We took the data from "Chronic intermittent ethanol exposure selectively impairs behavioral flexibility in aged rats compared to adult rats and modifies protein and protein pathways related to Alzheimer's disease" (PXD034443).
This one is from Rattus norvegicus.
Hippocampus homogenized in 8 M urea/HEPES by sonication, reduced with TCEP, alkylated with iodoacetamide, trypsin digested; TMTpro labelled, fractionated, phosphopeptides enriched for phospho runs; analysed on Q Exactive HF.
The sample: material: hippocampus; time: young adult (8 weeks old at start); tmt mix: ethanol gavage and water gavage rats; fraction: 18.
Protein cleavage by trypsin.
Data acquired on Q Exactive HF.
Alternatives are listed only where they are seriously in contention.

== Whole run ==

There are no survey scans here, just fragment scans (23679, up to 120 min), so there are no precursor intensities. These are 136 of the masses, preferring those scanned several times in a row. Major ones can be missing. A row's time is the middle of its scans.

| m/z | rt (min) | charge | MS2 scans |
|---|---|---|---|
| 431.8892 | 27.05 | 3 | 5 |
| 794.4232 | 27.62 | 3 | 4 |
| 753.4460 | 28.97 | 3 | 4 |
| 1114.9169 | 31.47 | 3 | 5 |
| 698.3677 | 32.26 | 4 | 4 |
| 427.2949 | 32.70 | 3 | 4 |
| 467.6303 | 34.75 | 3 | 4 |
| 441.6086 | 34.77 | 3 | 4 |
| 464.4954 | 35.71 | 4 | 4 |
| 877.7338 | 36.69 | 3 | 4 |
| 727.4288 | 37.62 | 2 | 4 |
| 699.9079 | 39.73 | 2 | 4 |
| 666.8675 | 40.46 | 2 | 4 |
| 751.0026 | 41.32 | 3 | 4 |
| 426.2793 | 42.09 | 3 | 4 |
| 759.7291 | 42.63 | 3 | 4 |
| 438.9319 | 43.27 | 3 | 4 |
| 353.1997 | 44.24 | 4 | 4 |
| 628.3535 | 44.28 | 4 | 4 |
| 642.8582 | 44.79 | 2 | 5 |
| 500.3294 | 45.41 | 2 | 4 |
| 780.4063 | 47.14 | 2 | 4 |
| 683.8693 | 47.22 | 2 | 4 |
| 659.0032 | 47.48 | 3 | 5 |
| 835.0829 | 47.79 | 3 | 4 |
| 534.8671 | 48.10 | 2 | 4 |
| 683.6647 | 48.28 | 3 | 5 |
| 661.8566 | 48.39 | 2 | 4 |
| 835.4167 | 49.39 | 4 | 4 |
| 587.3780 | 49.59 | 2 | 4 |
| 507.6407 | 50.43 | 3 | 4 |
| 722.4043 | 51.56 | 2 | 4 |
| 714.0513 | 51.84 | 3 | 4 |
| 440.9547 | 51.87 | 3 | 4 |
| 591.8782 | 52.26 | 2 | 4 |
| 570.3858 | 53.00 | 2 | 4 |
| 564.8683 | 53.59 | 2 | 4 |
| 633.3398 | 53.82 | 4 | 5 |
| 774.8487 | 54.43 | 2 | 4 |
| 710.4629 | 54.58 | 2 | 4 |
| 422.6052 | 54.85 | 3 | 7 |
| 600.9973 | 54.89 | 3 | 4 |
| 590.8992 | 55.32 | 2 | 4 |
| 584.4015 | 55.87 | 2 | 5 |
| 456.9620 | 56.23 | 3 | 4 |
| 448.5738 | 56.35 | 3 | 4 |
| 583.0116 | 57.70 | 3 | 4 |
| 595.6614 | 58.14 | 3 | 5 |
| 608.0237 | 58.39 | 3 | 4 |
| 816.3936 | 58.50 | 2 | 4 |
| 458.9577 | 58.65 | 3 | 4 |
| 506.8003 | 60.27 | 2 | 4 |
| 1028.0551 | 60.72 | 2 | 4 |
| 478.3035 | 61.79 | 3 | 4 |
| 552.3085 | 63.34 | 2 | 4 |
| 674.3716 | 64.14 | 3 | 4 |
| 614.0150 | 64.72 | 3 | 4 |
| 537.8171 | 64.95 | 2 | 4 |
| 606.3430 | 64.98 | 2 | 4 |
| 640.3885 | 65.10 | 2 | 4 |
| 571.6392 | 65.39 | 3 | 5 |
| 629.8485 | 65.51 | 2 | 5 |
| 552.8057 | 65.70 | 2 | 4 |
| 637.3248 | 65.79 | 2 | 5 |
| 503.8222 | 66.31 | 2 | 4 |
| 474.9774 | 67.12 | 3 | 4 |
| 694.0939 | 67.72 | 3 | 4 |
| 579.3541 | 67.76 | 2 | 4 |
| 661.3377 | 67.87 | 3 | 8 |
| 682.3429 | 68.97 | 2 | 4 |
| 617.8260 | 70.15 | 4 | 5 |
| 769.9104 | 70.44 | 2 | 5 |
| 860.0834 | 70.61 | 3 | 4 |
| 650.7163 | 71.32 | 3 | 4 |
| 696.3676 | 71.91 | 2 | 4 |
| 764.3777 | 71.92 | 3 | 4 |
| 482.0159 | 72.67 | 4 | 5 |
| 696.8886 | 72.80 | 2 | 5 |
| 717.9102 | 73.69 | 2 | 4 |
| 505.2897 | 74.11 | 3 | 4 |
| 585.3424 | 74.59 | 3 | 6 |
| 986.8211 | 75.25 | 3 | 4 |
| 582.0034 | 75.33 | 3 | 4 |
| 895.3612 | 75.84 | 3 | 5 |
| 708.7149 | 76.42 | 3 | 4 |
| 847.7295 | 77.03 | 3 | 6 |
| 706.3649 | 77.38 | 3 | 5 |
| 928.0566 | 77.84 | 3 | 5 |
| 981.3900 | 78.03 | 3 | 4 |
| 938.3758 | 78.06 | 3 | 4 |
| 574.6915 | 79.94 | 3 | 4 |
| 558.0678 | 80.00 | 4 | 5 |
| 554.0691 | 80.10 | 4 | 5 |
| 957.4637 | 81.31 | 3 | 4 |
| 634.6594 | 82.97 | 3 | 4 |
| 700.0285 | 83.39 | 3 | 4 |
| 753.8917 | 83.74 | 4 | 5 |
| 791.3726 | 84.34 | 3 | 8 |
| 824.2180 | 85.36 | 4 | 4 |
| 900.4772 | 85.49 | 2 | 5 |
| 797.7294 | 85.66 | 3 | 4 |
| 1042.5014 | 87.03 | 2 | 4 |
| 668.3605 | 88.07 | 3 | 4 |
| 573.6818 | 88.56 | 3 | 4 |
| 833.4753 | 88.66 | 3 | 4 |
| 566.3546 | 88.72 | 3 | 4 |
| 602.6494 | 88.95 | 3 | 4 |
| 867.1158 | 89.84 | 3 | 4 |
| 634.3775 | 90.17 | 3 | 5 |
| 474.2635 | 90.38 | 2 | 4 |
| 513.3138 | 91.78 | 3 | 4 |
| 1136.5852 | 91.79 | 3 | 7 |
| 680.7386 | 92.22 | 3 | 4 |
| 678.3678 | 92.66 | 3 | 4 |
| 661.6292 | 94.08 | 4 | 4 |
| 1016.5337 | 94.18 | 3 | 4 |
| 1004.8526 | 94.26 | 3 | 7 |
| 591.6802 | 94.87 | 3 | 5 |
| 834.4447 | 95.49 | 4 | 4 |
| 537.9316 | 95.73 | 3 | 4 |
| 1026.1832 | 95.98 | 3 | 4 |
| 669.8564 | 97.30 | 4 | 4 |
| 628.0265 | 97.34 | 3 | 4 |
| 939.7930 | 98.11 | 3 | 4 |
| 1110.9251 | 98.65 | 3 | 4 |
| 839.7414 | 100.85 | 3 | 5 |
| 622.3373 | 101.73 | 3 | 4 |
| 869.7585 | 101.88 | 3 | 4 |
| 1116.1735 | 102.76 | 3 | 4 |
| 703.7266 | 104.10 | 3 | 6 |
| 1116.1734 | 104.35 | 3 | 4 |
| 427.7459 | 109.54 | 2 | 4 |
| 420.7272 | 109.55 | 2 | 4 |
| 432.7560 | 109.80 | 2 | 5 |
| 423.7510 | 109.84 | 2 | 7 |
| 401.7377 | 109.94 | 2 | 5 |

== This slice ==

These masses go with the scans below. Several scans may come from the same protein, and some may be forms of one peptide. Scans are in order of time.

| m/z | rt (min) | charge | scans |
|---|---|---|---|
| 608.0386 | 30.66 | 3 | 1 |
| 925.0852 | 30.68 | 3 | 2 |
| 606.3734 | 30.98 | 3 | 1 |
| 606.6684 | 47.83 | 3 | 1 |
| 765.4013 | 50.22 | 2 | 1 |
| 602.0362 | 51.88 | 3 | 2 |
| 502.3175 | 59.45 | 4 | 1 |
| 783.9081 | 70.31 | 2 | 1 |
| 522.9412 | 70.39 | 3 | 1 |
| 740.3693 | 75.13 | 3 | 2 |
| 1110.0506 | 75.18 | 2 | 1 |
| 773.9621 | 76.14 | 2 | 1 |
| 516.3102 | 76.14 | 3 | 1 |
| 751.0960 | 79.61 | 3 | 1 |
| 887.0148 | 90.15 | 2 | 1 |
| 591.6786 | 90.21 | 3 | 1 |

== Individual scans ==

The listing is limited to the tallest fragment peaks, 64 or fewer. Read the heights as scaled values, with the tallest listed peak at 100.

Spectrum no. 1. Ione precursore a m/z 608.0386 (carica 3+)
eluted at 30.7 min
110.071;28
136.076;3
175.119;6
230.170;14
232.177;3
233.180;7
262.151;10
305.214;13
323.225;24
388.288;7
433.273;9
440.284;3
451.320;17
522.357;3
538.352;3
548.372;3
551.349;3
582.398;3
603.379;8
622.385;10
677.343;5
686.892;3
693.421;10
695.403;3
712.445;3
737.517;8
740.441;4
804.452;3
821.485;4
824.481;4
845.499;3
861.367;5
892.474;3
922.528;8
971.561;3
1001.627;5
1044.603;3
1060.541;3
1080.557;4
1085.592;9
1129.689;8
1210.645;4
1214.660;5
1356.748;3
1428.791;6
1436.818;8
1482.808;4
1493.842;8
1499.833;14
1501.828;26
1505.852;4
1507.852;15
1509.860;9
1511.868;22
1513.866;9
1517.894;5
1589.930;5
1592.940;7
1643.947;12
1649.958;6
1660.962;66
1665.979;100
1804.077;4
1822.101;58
Proposed peptides:
* (tmtpro)-K(tmtpro)YTQAGNK(tmtpro), 90%
Source protein: Intraflagellar transport protein 140 homolog (Ift140, F1LY69)
Peak identities: 451.320 (y1) | 622.385 (y3) | 693.421 (y4) | 821.485 (y5) | 922.528 (y6) | 1085.592 (y7) | 737.517 (b1) | 1001.627 (b3) | 1129.689 (b4) | 804.452 (y5-NH3) | 1822.101 (precursor) | 136.076 (Imm-Y) | 305.214 (intact tag)

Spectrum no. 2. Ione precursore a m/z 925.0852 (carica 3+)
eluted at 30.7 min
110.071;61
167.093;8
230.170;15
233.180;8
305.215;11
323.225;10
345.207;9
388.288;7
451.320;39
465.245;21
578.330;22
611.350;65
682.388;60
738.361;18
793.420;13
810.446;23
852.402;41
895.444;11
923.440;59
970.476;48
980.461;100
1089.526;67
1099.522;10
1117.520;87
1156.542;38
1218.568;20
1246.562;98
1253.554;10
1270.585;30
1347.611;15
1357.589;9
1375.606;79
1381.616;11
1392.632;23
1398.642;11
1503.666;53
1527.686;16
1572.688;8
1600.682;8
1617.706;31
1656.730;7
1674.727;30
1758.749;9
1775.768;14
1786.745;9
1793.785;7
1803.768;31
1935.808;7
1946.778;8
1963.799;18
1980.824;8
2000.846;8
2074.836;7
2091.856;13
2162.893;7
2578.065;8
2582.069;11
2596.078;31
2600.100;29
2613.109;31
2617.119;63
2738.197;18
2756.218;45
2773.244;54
Proposed peptides:
* (tmtpro)-C(cam)LC(cam)NAGHEEQNGEC(cam)QAC(cam)K(tmtpro), 99%
Source protein: receptor protein-tyrosine kinase (Epha4, D3ZZK3)
Peak identities: 451.320 (y1) | 611.350 (y2) | 682.388 (y3) | 810.446 (y4) | 970.476 (y5) | 1099.522 (y6) | 1156.542 (y7) | 1270.585 (y8) | 1398.642 (y9) | 1527.686 (y10) | 1656.730 (y11) | 1793.785 (y12) | 465.245 (b1) | 578.330 (b2) | 738.361 (b3) | 852.402 (b4) | 923.440 (b5) | 980.461 (b6) | 1117.520 (b7) | 1246.562 (b8) | 1375.606 (b9) | 1503.666 (b10) | 1617.706 (b11) | 1674.727 (b12) | 1803.768 (b13) | 1963.799 (b14) | 2091.856 (b15) | 2162.893 (b16) | 793.420 (y4-NH3) | 1253.554 (y8-NH3) | 1381.616 (y9-NH3) | 1775.768 (y12-H2O) | 1357.589 (b9-H2O) | 1600.682 (b11-NH3) | 1786.745 (b13-NH3) | 1946.778 (b14-NH3) | 2074.836 (b15-NH3) | 895.444 (a5) | 1089.526 (a7) | 1218.568 (a8) | 1347.611 (a9) | 1935.808 (a14) | 2773.244 (precursor) | 110.071 (Imm-H) | 305.215 (intact tag)

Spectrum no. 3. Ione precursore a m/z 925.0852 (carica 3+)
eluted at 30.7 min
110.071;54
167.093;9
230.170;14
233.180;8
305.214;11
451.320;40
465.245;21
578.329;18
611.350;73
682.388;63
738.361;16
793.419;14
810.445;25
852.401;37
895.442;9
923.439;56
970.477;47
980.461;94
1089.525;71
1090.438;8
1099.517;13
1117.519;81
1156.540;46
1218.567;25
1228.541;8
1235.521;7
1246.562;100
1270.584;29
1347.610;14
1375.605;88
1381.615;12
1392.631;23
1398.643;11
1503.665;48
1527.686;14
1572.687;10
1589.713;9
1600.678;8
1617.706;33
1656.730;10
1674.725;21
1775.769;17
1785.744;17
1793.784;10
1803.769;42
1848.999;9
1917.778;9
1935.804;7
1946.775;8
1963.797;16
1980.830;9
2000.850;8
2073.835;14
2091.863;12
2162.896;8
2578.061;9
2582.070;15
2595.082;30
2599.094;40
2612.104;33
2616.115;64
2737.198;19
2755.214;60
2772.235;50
The same precursor as scan 2 and at about the same time. Shared peaks include scan 2's y5, y6, y7, y8, y9, y10, y11 and y12.
Proposed peptides:
* (tmtpro)-C(cam)LC(cam)NAGHEEQNGEC(cam)QAC(cam)K(tmtpro), 99%
Source protein: receptor protein-tyrosine kinase (Epha4, D3ZZK3)
Peak identities: 451.320 (y1) | 611.350 (y2) | 682.388 (y3) | 810.445 (y4) | 970.477 (y5) | 1099.517 (y6) | 1156.540 (y7) | 1270.584 (y8) | 1398.643 (y9) | 1527.686 (y10) | 1656.730 (y11) | 1793.784 (y12) | 465.245 (b1) | 578.329 (b2) | 738.361 (b3) | 852.401 (b4) | 923.439 (b5) | 980.461 (b6) | 1117.519 (b7) | 1246.562 (b8) | 1375.605 (b9) | 1503.665 (b10) | 1617.706 (b11) | 1674.725 (b12) | 1803.769 (b13) | 1963.797 (b14) | 2091.863 (b15) | 2162.896 (b16) | 793.419 (y4-NH3) | 1381.615 (y9-NH3) | 1775.769 (y12-H2O) | 1228.541 (b8-H2O) | 1600.678 (b11-NH3) | 1785.744 (b13-H2O) | 1946.775 (b14-NH3) | 2073.835 (b15-H2O) | 895.442 (a5) | 1089.525 (a7) | 1218.567 (a8) | 1347.610 (a9) | 1589.713 (a11) | 1935.804 (a14) | 110.071 (Imm-H) | 305.214 (intact tag)

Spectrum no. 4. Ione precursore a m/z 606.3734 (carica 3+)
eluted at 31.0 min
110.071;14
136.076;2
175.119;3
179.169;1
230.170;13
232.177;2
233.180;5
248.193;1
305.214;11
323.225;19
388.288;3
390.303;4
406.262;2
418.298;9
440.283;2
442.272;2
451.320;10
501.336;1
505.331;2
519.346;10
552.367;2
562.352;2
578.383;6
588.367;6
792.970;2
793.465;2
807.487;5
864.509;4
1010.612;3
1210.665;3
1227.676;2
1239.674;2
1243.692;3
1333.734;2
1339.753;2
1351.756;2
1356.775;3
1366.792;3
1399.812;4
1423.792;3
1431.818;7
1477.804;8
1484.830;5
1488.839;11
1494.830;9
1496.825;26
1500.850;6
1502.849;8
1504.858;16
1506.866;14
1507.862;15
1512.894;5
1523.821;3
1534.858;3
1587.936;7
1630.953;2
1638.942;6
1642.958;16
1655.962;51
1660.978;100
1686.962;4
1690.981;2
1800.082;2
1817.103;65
Proposed peptides:
* (tmtpro)-LSSNNNK(tmtpro)K(tmtpro), 25%
Source protein: Atlastin GTPase 2 (Atl2, A0A0G2JZY7), if the peptide is right
Peak identities: 451.320 (y1) | 1399.812 (y7) | 418.298 (b1) | 505.331 (b2) | 1366.792 (b7) | 390.303 (a1) | 1817.103 (precursor) | 305.214 (intact tag)

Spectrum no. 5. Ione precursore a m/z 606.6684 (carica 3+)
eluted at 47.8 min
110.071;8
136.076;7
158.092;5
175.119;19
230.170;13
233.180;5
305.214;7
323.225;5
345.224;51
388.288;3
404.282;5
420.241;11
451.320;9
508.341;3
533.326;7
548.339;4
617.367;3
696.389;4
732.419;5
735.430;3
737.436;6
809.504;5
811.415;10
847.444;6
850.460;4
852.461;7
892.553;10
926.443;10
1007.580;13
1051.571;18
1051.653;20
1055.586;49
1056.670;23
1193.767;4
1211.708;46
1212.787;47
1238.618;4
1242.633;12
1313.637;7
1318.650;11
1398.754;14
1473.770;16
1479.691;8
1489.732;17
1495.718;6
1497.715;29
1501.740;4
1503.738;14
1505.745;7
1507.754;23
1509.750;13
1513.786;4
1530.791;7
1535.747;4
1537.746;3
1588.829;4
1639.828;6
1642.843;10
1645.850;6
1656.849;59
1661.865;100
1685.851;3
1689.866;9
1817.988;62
Proposed peptides:
* (tmtpro)-DLYDDK(tmtpro)DGLR, 99%
Source protein: Splicing factor 3a, subunit 3 (Sf3a3, Q4KLI7)
Peak identities: 175.119 (y1) | 345.224 (y3) | 892.553 (y5) | 1007.580 (y6) | 1398.754 (y9) | 420.241 (b1) | 533.326 (b2) | 696.389 (b3) | 811.415 (b4) | 926.443 (b5) | 1473.770 (b7) | 1530.791 (b8) | 158.092 (y1-NH3) | 1817.988 (precursor) | 136.076 (Imm-Y) | 305.214 (intact tag)

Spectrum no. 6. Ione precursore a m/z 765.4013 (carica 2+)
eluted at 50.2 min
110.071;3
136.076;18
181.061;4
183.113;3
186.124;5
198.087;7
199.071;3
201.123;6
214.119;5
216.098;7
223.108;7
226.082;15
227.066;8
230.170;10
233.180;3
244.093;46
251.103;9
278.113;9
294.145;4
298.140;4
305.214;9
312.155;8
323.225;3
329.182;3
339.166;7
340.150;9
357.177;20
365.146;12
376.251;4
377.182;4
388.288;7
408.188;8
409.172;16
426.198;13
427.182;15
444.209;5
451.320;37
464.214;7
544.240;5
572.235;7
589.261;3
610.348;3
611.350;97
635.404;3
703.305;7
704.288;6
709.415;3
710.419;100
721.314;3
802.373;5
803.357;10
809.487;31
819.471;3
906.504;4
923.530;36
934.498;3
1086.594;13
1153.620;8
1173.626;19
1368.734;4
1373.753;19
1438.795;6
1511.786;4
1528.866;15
Proposed peptides:
* QDISYNVVC(cam)K(tmtpro), 99%
Source protein: receptor protein-tyrosine kinase (Epha4, D3ZZK3)
Peak identities: 451.320 (y1) | 611.350 (y2) | 710.419 (y3) | 809.487 (y4) | 923.530 (y5) | 1086.594 (y6) | 1173.626 (y7) | 244.093 (b2) | 357.177 (b3) | 444.209 (b4) | 721.314 (b6) | 906.504 (y5-NH3) | 226.082 (b2-H2O) | 227.066 (b2-NH3) | 339.166 (b3-H2O) | 340.150 (b3-NH3) | 426.198 (b4-H2O) | 427.182 (b4-NH3) | 589.261 (b5-H2O) | 703.305 (b6-H2O) | 704.288 (b6-NH3) | 802.373 (b7-H2O) | 803.357 (b7-NH3) | 216.098 (a2) | 329.182 (a3) | 183.113 (int. IS-H2O) | 186.124 (int. NV-CO) | 201.123 (int. IS) | 214.119 (int. NV) | 223.108 (int. SY-CO) | 251.103 (int. SY) | 278.113 (int. YN) | 365.146 (int. SYN) | 377.182 (int. YNV) | 464.214 (int. SYNV) | 136.076 (Imm-Y) | 305.214 (intact tag)

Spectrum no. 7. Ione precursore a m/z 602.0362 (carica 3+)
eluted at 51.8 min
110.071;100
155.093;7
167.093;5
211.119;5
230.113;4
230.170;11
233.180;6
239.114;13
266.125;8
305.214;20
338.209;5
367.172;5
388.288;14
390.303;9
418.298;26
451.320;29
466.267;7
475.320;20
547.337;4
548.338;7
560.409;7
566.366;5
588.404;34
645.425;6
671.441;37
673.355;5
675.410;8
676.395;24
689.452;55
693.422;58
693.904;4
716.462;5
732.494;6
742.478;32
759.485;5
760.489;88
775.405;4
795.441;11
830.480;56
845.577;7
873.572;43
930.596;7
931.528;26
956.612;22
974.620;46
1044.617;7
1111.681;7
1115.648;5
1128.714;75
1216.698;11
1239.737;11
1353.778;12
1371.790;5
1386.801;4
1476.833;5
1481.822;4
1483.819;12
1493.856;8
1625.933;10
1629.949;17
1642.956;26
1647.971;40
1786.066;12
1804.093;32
Proposed peptides:
* (tmtpro)-IGITAITHQNK(tmtpro), 99%
Source protein: receptor protein-tyrosine kinase (Epha4, D3ZZK3)
Peak identities: 451.320 (y1) | 693.422 (y3) | 830.480 (y4) | 931.528 (y5) | 466.267 (y5²⁺) | 1044.617 (y6) | 1115.648 (y7) | 1216.698 (y8) | 1386.801 (y10) | 693.904 (y10²⁺) | 418.298 (b1) | 475.320 (b2) | 588.404 (b3) | 689.452 (b4) | 760.489 (b5) | 873.572 (b6) | 974.620 (b7) | 1111.681 (b8) | 1239.737 (b9) | 1353.778 (b10) | 548.338 (y2-NH3) | 675.410 (y3-H2O) | 676.395 (y3-NH3) | 671.441 (b4-H2O) | 742.478 (b5-H2O) | 956.612 (b7-H2O) | 547.337 (b8-H2O²⁺) | 390.303 (a1) | 560.409 (a3) | 732.494 (a5) | 845.577 (a6) | 1804.093 (precursor) | 211.119 (int. TH-CO) | 239.114 (int. TH) | 266.125 (int. HQ) | 367.172 (int. THQ) | 110.071 (Imm-H) | 305.214 (intact tag)

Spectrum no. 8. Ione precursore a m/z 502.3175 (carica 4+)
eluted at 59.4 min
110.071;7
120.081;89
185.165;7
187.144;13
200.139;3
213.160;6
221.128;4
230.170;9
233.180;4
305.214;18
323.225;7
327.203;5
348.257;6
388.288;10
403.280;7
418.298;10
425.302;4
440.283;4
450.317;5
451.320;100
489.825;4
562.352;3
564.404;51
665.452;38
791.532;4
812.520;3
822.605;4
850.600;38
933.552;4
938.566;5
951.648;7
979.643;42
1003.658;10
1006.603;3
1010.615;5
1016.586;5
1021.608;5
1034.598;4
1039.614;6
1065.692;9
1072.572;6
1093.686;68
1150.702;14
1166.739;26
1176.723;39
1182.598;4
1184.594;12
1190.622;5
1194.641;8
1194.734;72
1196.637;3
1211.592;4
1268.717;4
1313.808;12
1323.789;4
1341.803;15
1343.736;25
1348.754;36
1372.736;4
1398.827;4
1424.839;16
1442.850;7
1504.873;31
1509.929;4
Proposed peptides:
* (tmtpro)-LK(tmtpro)ENTFTIK(tmtpro), 99%
Source protein: Elongator complex protein 2 (Elp2, Q496Z0)
Peak identities: 451.320 (y1) | 564.404 (y2) | 665.452 (y3) | 812.520 (y4) | 418.298 (b1) | 850.600 (b2) | 979.643 (b3) | 1093.686 (b4) | 1194.734 (b5) | 1341.803 (b6) | 1442.850 (b7) | 1176.723 (b5-H2O) | 1323.789 (b6-H2O) | 1424.839 (b7-H2O) | 822.605 (a2) | 951.648 (a3) | 1065.692 (a4) | 1166.739 (a5) | 1313.808 (a6) | 562.352 (int. K(tmtpro)E) | 120.081 (Imm-F) | 305.214 (intact tag)

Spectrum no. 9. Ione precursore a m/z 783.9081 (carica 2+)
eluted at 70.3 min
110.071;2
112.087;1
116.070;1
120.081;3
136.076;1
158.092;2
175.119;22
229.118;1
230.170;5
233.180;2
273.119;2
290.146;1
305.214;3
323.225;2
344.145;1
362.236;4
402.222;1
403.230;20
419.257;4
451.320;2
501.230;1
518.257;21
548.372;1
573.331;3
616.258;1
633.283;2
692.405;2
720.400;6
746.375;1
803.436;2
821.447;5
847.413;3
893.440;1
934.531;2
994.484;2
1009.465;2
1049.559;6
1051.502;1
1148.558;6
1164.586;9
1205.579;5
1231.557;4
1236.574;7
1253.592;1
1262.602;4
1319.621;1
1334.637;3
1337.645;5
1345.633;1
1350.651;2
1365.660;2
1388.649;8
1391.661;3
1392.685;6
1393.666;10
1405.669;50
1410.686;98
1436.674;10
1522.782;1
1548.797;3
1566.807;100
Proposed peptides:
* (tmtpro)-GGPGFTLDDLDR, 99%
Source protein: Breast cancer anti-estrogen resistance protein 1 (Bcar1, Q63767)
Peak identities: 175.119 (y1) | 290.146 (y2) | 403.230 (y3) | 518.257 (y4) | 633.283 (y5) | 746.375 (y6) | 847.413 (y7) | 994.484 (y8) | 1051.502 (y9) | 1148.558 (y10) | 1205.579 (y11) | 362.236 (b1) | 419.257 (b2) | 573.331 (b4) | 720.400 (b5) | 821.447 (b6) | 934.531 (b7) | 1049.559 (b8) | 1164.586 (b9) | 1392.685 (b11) | 158.092 (y1-NH3) | 273.119 (y2-NH3) | 501.230 (y4-NH3) | 616.258 (y5-NH3) | 803.436 (b6-H2O) | 692.405 (a5) | 1566.807 (precursor) | 344.145 (int. LDD) | 112.087 (Imm-R-NH3) | 120.081 (Imm-F) | 305.214 (intact tag)

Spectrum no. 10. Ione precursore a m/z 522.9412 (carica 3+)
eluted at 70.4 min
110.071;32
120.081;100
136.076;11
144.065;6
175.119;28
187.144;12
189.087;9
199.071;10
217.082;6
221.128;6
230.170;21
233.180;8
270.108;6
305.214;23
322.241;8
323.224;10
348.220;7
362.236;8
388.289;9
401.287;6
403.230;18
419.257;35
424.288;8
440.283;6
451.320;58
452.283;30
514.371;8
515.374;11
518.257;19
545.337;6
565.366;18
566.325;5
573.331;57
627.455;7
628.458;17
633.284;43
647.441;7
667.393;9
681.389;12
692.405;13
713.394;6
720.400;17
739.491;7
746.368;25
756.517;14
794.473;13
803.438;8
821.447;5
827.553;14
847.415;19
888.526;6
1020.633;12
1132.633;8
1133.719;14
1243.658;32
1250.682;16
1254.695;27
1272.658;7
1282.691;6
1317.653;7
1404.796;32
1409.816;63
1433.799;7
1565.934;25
Same neutral mass as scan 9, at another charge and at about the same time. Recurring here: that scan's b5, b6, y1, y3, y4, y5, y6 and y7.
Proposed peptides:
* (tmtpro)-GGPGFTLDDLDR, 99%
Source protein: Breast cancer anti-estrogen resistance protein 1 (Bcar1, Q63767)
Peak identities: 175.119 (y1) | 403.230 (y3) | 518.257 (y4) | 633.284 (y5) | 746.368 (y6) | 847.415 (y7) | 362.236 (b1) | 419.257 (b2) | 573.331 (b4) | 720.400 (b5) | 821.447 (b6) | 803.438 (b6-H2O) | 545.337 (a4) | 692.405 (a5) | 120.081 (Imm-F) | 305.214 (intact tag)

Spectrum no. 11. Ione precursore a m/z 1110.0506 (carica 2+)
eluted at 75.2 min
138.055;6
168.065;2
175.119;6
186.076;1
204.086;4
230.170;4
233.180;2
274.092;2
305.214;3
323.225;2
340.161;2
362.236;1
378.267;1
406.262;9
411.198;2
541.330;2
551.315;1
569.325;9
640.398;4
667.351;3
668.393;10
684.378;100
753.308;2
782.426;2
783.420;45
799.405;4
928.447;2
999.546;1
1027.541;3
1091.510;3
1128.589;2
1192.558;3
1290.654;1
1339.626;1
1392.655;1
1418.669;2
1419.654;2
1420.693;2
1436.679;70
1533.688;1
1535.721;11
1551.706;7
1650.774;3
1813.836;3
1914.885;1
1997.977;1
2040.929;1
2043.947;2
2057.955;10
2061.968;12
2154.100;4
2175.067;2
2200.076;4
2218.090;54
Proposed peptides:
* (tmtpro)-TYVDPFTYEDPNQAVR, 99%
Source protein: receptor protein-tyrosine kinase (Epha4, D3ZZK3)
Peak identities: 175.119 (y1) | 684.378 (y6) | 799.405 (y7) | 928.447 (y8) | 1091.510 (y9) | 1192.558 (y10) | 1339.626 (y11) | 1436.679 (y12) | 1551.706 (y13) | 1650.774 (y14) | 1813.836 (y15) | 406.262 (b1) | 569.325 (b2) | 668.393 (b3) | 783.420 (b4) | 1027.541 (b6) | 1128.589 (b7) | 1420.693 (b9) | 1535.721 (b10) | 667.351 (y6-NH3) | 1418.669 (y12-H2O) | 1419.654 (y12-NH3) | 1533.688 (y13-H2O) | 551.315 (b2-H2O) | 378.267 (a1) | 541.330 (a2) | 640.398 (a3) | 999.546 (a6) | 340.161 (int. PNQ) | 411.198 (int. PNQA) | 753.308 (int. PFTYED) | 305.214 (intact tag)

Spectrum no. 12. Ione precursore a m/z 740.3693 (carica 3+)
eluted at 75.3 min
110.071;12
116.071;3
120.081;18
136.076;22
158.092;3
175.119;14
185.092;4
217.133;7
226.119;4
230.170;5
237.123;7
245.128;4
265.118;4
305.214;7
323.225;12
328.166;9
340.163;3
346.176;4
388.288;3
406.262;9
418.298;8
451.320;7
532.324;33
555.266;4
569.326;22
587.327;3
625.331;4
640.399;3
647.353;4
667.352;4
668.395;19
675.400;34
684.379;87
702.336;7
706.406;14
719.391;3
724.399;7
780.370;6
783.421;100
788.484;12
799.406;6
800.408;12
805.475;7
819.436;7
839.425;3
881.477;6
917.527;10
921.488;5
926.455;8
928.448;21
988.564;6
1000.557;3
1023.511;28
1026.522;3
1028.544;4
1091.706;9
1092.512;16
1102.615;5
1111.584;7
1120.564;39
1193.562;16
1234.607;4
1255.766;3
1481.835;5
Same neutral mass as scan 11, in a different charge state and at about the same time. Recurring here: scan 11's b1, b2, b3, b4, y1, y6, y7 and y8.
Proposed peptides:
* (tmtpro)-TYVDPFTYEDPNQAVR, 99%
Source protein: receptor protein-tyrosine kinase (Epha4, D3ZZK3)
Peak identities: 175.119 (y1) | 587.327 (y5) | 684.379 (y6) | 799.406 (y7) | 928.448 (y8) | 406.262 (b1) | 569.326 (b2) | 668.395 (b3) | 783.421 (b4) | 158.092 (y1-NH3) | 667.352 (y6-NH3) | 640.399 (a3) | 217.133 (int. PF-CO) | 237.123 (int. TY-CO) | 245.128 (int. PF) | 265.118 (int. TY) | 328.166 (int. PFT-H2O) | 340.163 (int. PNQ) | 346.176 (int. PFT) | 120.081 (Imm-F) | 136.076 (Imm-Y) | 305.214 (intact tag)

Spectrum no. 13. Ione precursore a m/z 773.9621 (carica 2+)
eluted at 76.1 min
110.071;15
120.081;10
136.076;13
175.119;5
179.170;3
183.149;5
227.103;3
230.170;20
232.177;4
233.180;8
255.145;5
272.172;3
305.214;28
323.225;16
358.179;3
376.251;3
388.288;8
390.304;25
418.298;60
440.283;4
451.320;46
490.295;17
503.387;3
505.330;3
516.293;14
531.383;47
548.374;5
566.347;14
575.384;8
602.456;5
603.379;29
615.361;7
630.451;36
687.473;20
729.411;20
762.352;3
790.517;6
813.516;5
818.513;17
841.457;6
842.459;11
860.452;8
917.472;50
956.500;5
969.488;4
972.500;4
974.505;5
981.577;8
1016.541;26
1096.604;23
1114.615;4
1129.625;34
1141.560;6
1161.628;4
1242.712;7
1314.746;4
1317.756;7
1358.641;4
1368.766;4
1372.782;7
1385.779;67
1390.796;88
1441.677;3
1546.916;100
Proposed peptides:
* (tmtpro)-ILVGMYDK(tmtpro), 99%
Source protein: Breast cancer anti-estrogen resistance protein 1 (Bcar1, Q63767)
Peak identities: 451.320 (y1) | 566.347 (y2) | 729.411 (y3) | 860.452 (y4) | 917.472 (y5) | 1016.541 (y6) | 1129.625 (y7) | 418.298 (b1) | 531.383 (b2) | 630.451 (b3) | 687.473 (b4) | 818.513 (b5) | 981.577 (b6) | 1096.604 (b7) | 390.304 (a1) | 503.387 (a2) | 602.456 (a3) | 790.517 (a5) | 1546.916 (precursor) | 136.076 (Imm-Y) | 305.214 (intact tag)

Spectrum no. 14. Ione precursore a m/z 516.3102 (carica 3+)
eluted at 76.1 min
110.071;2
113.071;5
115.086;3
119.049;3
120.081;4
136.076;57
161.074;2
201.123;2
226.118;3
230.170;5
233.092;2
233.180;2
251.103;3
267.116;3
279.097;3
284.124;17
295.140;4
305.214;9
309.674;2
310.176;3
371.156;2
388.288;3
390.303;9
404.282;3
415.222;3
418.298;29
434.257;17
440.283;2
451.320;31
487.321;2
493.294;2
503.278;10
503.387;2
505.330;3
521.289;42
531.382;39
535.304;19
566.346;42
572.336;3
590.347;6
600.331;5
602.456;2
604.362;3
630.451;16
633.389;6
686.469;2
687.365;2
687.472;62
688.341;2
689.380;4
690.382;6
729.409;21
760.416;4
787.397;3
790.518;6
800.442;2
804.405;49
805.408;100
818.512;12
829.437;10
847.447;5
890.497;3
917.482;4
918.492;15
The same neutral mass as scan 13, in a different charge state and at about the same time. The peaks in common include that scan's b1, b2, b3, b4, b5, y1, y2 and y3.
Proposed peptides:
* (tmtpro)-ILVGMYDK(tmtpro), 99%
Source protein: Breast cancer anti-estrogen resistance protein 1 (Bcar1, Q63767)
Peak identities: 451.320 (y1) | 566.346 (y2) | 729.409 (y3) | 418.298 (b1) | 531.382 (b2) | 630.451 (b3) | 687.472 (b4) | 818.512 (b5) | 390.303 (a1) | 503.387 (a2) | 602.456 (a3) | 790.518 (a5) | 251.103 (int. YD-CO) | 279.097 (int. YD) | 136.076 (Imm-Y) | 305.214 (intact tag)

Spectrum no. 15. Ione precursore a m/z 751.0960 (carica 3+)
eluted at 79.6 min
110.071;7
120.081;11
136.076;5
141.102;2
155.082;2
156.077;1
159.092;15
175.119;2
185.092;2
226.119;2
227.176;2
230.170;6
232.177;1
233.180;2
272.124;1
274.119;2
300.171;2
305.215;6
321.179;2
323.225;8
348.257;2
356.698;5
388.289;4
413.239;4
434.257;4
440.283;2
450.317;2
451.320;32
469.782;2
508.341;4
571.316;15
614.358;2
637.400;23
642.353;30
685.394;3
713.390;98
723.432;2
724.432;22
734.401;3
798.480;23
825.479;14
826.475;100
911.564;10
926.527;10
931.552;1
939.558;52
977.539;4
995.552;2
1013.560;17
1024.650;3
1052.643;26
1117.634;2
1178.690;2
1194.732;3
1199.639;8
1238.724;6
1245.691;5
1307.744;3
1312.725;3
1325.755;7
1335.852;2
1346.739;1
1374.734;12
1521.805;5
Proposed peptides:
* (tmtpro)-EHAAIILWSTTSWK(tmtpro), 99%
Source protein: Elongator complex protein 2 (Elp2, Q496Z0)
Peak identities: 451.320 (y1) | 637.400 (y2) | 724.432 (y3) | 825.479 (y4) | 413.239 (y4²⁺) | 926.527 (y5) | 1013.560 (y6) | 1199.639 (y7) | 1312.725 (y8) | 434.257 (b1) | 571.316 (b2) | 642.353 (b3) | 713.390 (b4) | 826.475 (b5) | 939.558 (b6) | 1052.643 (b7) | 1238.724 (b8) | 1325.755 (b9) | 995.552 (y6-H2O) | 1307.744 (b9-H2O) | 614.358 (a3) | 685.394 (a4) | 798.480 (a5) | 911.564 (a6) | 1024.650 (a7) | 227.176 (int. II) | 274.119 (int. WS) | 300.171 (int. LW) | 110.071 (Imm-H) | 159.092 (Imm-W) | 305.215 (intact tag)

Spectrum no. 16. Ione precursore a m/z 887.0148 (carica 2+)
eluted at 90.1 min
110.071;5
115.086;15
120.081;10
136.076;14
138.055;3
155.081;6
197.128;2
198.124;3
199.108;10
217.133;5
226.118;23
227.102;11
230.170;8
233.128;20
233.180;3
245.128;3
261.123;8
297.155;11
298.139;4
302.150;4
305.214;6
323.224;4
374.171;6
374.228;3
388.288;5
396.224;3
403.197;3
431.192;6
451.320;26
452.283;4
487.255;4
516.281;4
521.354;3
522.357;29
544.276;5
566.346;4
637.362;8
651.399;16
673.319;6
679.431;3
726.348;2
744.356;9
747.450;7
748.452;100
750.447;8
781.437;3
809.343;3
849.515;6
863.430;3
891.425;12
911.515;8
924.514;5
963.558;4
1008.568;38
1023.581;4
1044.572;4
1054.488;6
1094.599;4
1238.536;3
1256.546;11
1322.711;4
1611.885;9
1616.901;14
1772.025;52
Proposed peptides:
* (tmtpro)-FGQIVNMLDK(tmtpro), 90%
Source protein: receptor protein-tyrosine kinase (Epha4, D3ZZK3)
Peak identities: 451.320 (y1) | 566.346 (y2) | 679.431 (y3) | 924.514 (y5) | 1023.581 (y6) | 452.283 (b1) | 637.362 (b3) | 750.447 (b4) | 849.515 (b5) | 963.558 (b6) | 1094.599 (b7) | 1322.711 (b9) | 120.081 (Imm-F) | 305.214 (intact tag)

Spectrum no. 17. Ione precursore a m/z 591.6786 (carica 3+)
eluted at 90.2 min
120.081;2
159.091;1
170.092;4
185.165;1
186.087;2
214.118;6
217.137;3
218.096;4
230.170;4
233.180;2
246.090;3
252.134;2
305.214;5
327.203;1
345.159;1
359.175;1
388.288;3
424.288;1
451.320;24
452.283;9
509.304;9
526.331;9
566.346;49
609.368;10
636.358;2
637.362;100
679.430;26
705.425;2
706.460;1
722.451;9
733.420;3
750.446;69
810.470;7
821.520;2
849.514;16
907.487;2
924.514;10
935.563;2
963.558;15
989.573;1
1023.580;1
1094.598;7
Same neutral mass as scan 16, in a different charge state and at about the same time. The peaks in common include scan 16's b5, b6, b7, y1, y2, y3, y5 and y6.
Proposed peptides:
* (tmtpro)-FGQIVNMLDK(tmtpro), 99%
Source protein: receptor protein-tyrosine kinase (Epha4, D3ZZK3)
Peak identities: 451.320 (y1) | 566.346 (y2) | 679.430 (y3) | 810.470 (y4) | 924.514 (y5) | 1023.580 (y6) | 452.283 (b1) | 509.304 (b2) | 637.362 (b3) | 750.446 (b4) | 849.514 (b5) | 963.558 (b6) | 1094.598 (b7) | 907.487 (y5-NH3) | 733.420 (b4-NH3) | 424.288 (a1) | 609.368 (a3) | 722.451 (a4) | 821.520 (a5) | 935.563 (a6) | 186.087 (int. GQ) | 214.118 (int. VN) | 218.096 (int. NM-CO) | 246.090 (int. NM) | 327.203 (int. IVN) | 345.159 (int. VNM) | 359.175 (int. NML) | 120.081 (Imm-F) | 305.214 (intact tag)

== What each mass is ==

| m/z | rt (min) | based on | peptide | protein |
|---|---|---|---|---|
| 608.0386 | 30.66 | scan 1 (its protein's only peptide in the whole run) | (tmtpro)-K(tmtpro)YTQAGNK(tmtpro) | Ift140 (rests on one peptide) |
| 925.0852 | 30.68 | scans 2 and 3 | (tmtpro)-C(cam)LC(cam)NAGHEEQNGEC(cam)QAC(cam)K(tmtpro) | Epha4 |
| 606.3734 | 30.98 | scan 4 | (tmtpro)-LSSNNNK(tmtpro)K(tmtpro) (only a guess) | Atl2, if the peptide is right |
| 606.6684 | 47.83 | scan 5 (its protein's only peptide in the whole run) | (tmtpro)-DLYDDK(tmtpro)DGLR | Sf3a3 (rests on one peptide) |
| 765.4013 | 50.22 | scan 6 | QDISYNVVC(cam)K(tmtpro) | Epha4 |
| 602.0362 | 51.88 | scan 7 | (tmtpro)-IGITAITHQNK(tmtpro) | Epha4 |
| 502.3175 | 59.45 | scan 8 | (tmtpro)-LK(tmtpro)ENTFTIK(tmtpro) | Elp2 |
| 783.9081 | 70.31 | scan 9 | (tmtpro)-GGPGFTLDDLDR | Bcar1 |
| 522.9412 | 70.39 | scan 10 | (tmtpro)-GGPGFTLDDLDR | Bcar1 |
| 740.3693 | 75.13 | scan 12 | (tmtpro)-TYVDPFTYEDPNQAVR | Epha4 |
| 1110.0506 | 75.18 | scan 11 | (tmtpro)-TYVDPFTYEDPNQAVR | Epha4 |
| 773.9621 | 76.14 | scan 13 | (tmtpro)-ILVGMYDK(tmtpro) | Bcar1 |
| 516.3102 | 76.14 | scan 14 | (tmtpro)-ILVGMYDK(tmtpro) | Bcar1 |
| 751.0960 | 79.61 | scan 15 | (tmtpro)-EHAAIILWSTTSWK(tmtpro) | Elp2 |
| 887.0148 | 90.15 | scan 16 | (tmtpro)-FGQIVNMLDK(tmtpro) | Epha4 |
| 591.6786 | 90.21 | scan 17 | (tmtpro)-FGQIVNMLDK(tmtpro) | Epha4 |

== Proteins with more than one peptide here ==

- Scans 2, 3, 6, 7, 11, 12, 16 and 17: 5 peptides of receptor protein-tyrosine kinase (Epha4, D3ZZK3). These scans cover residues 260-277, 358-367, 595-610, 871-880 and 954-964 of its 986 residues.
- Scans 8 and 15: 2 peptides of Elongator complex protein 2 (Elp2, Q496Z0). These scans cover residues 254-262 and 590-603 of its 821 residues.
- Scans 9, 10, 13 and 14: 2 peptides of Breast cancer anti-estrogen resistance protein 1 (Bcar1, Q63767). These scans cover residues 156-163 and 665-676 of its 968 residues.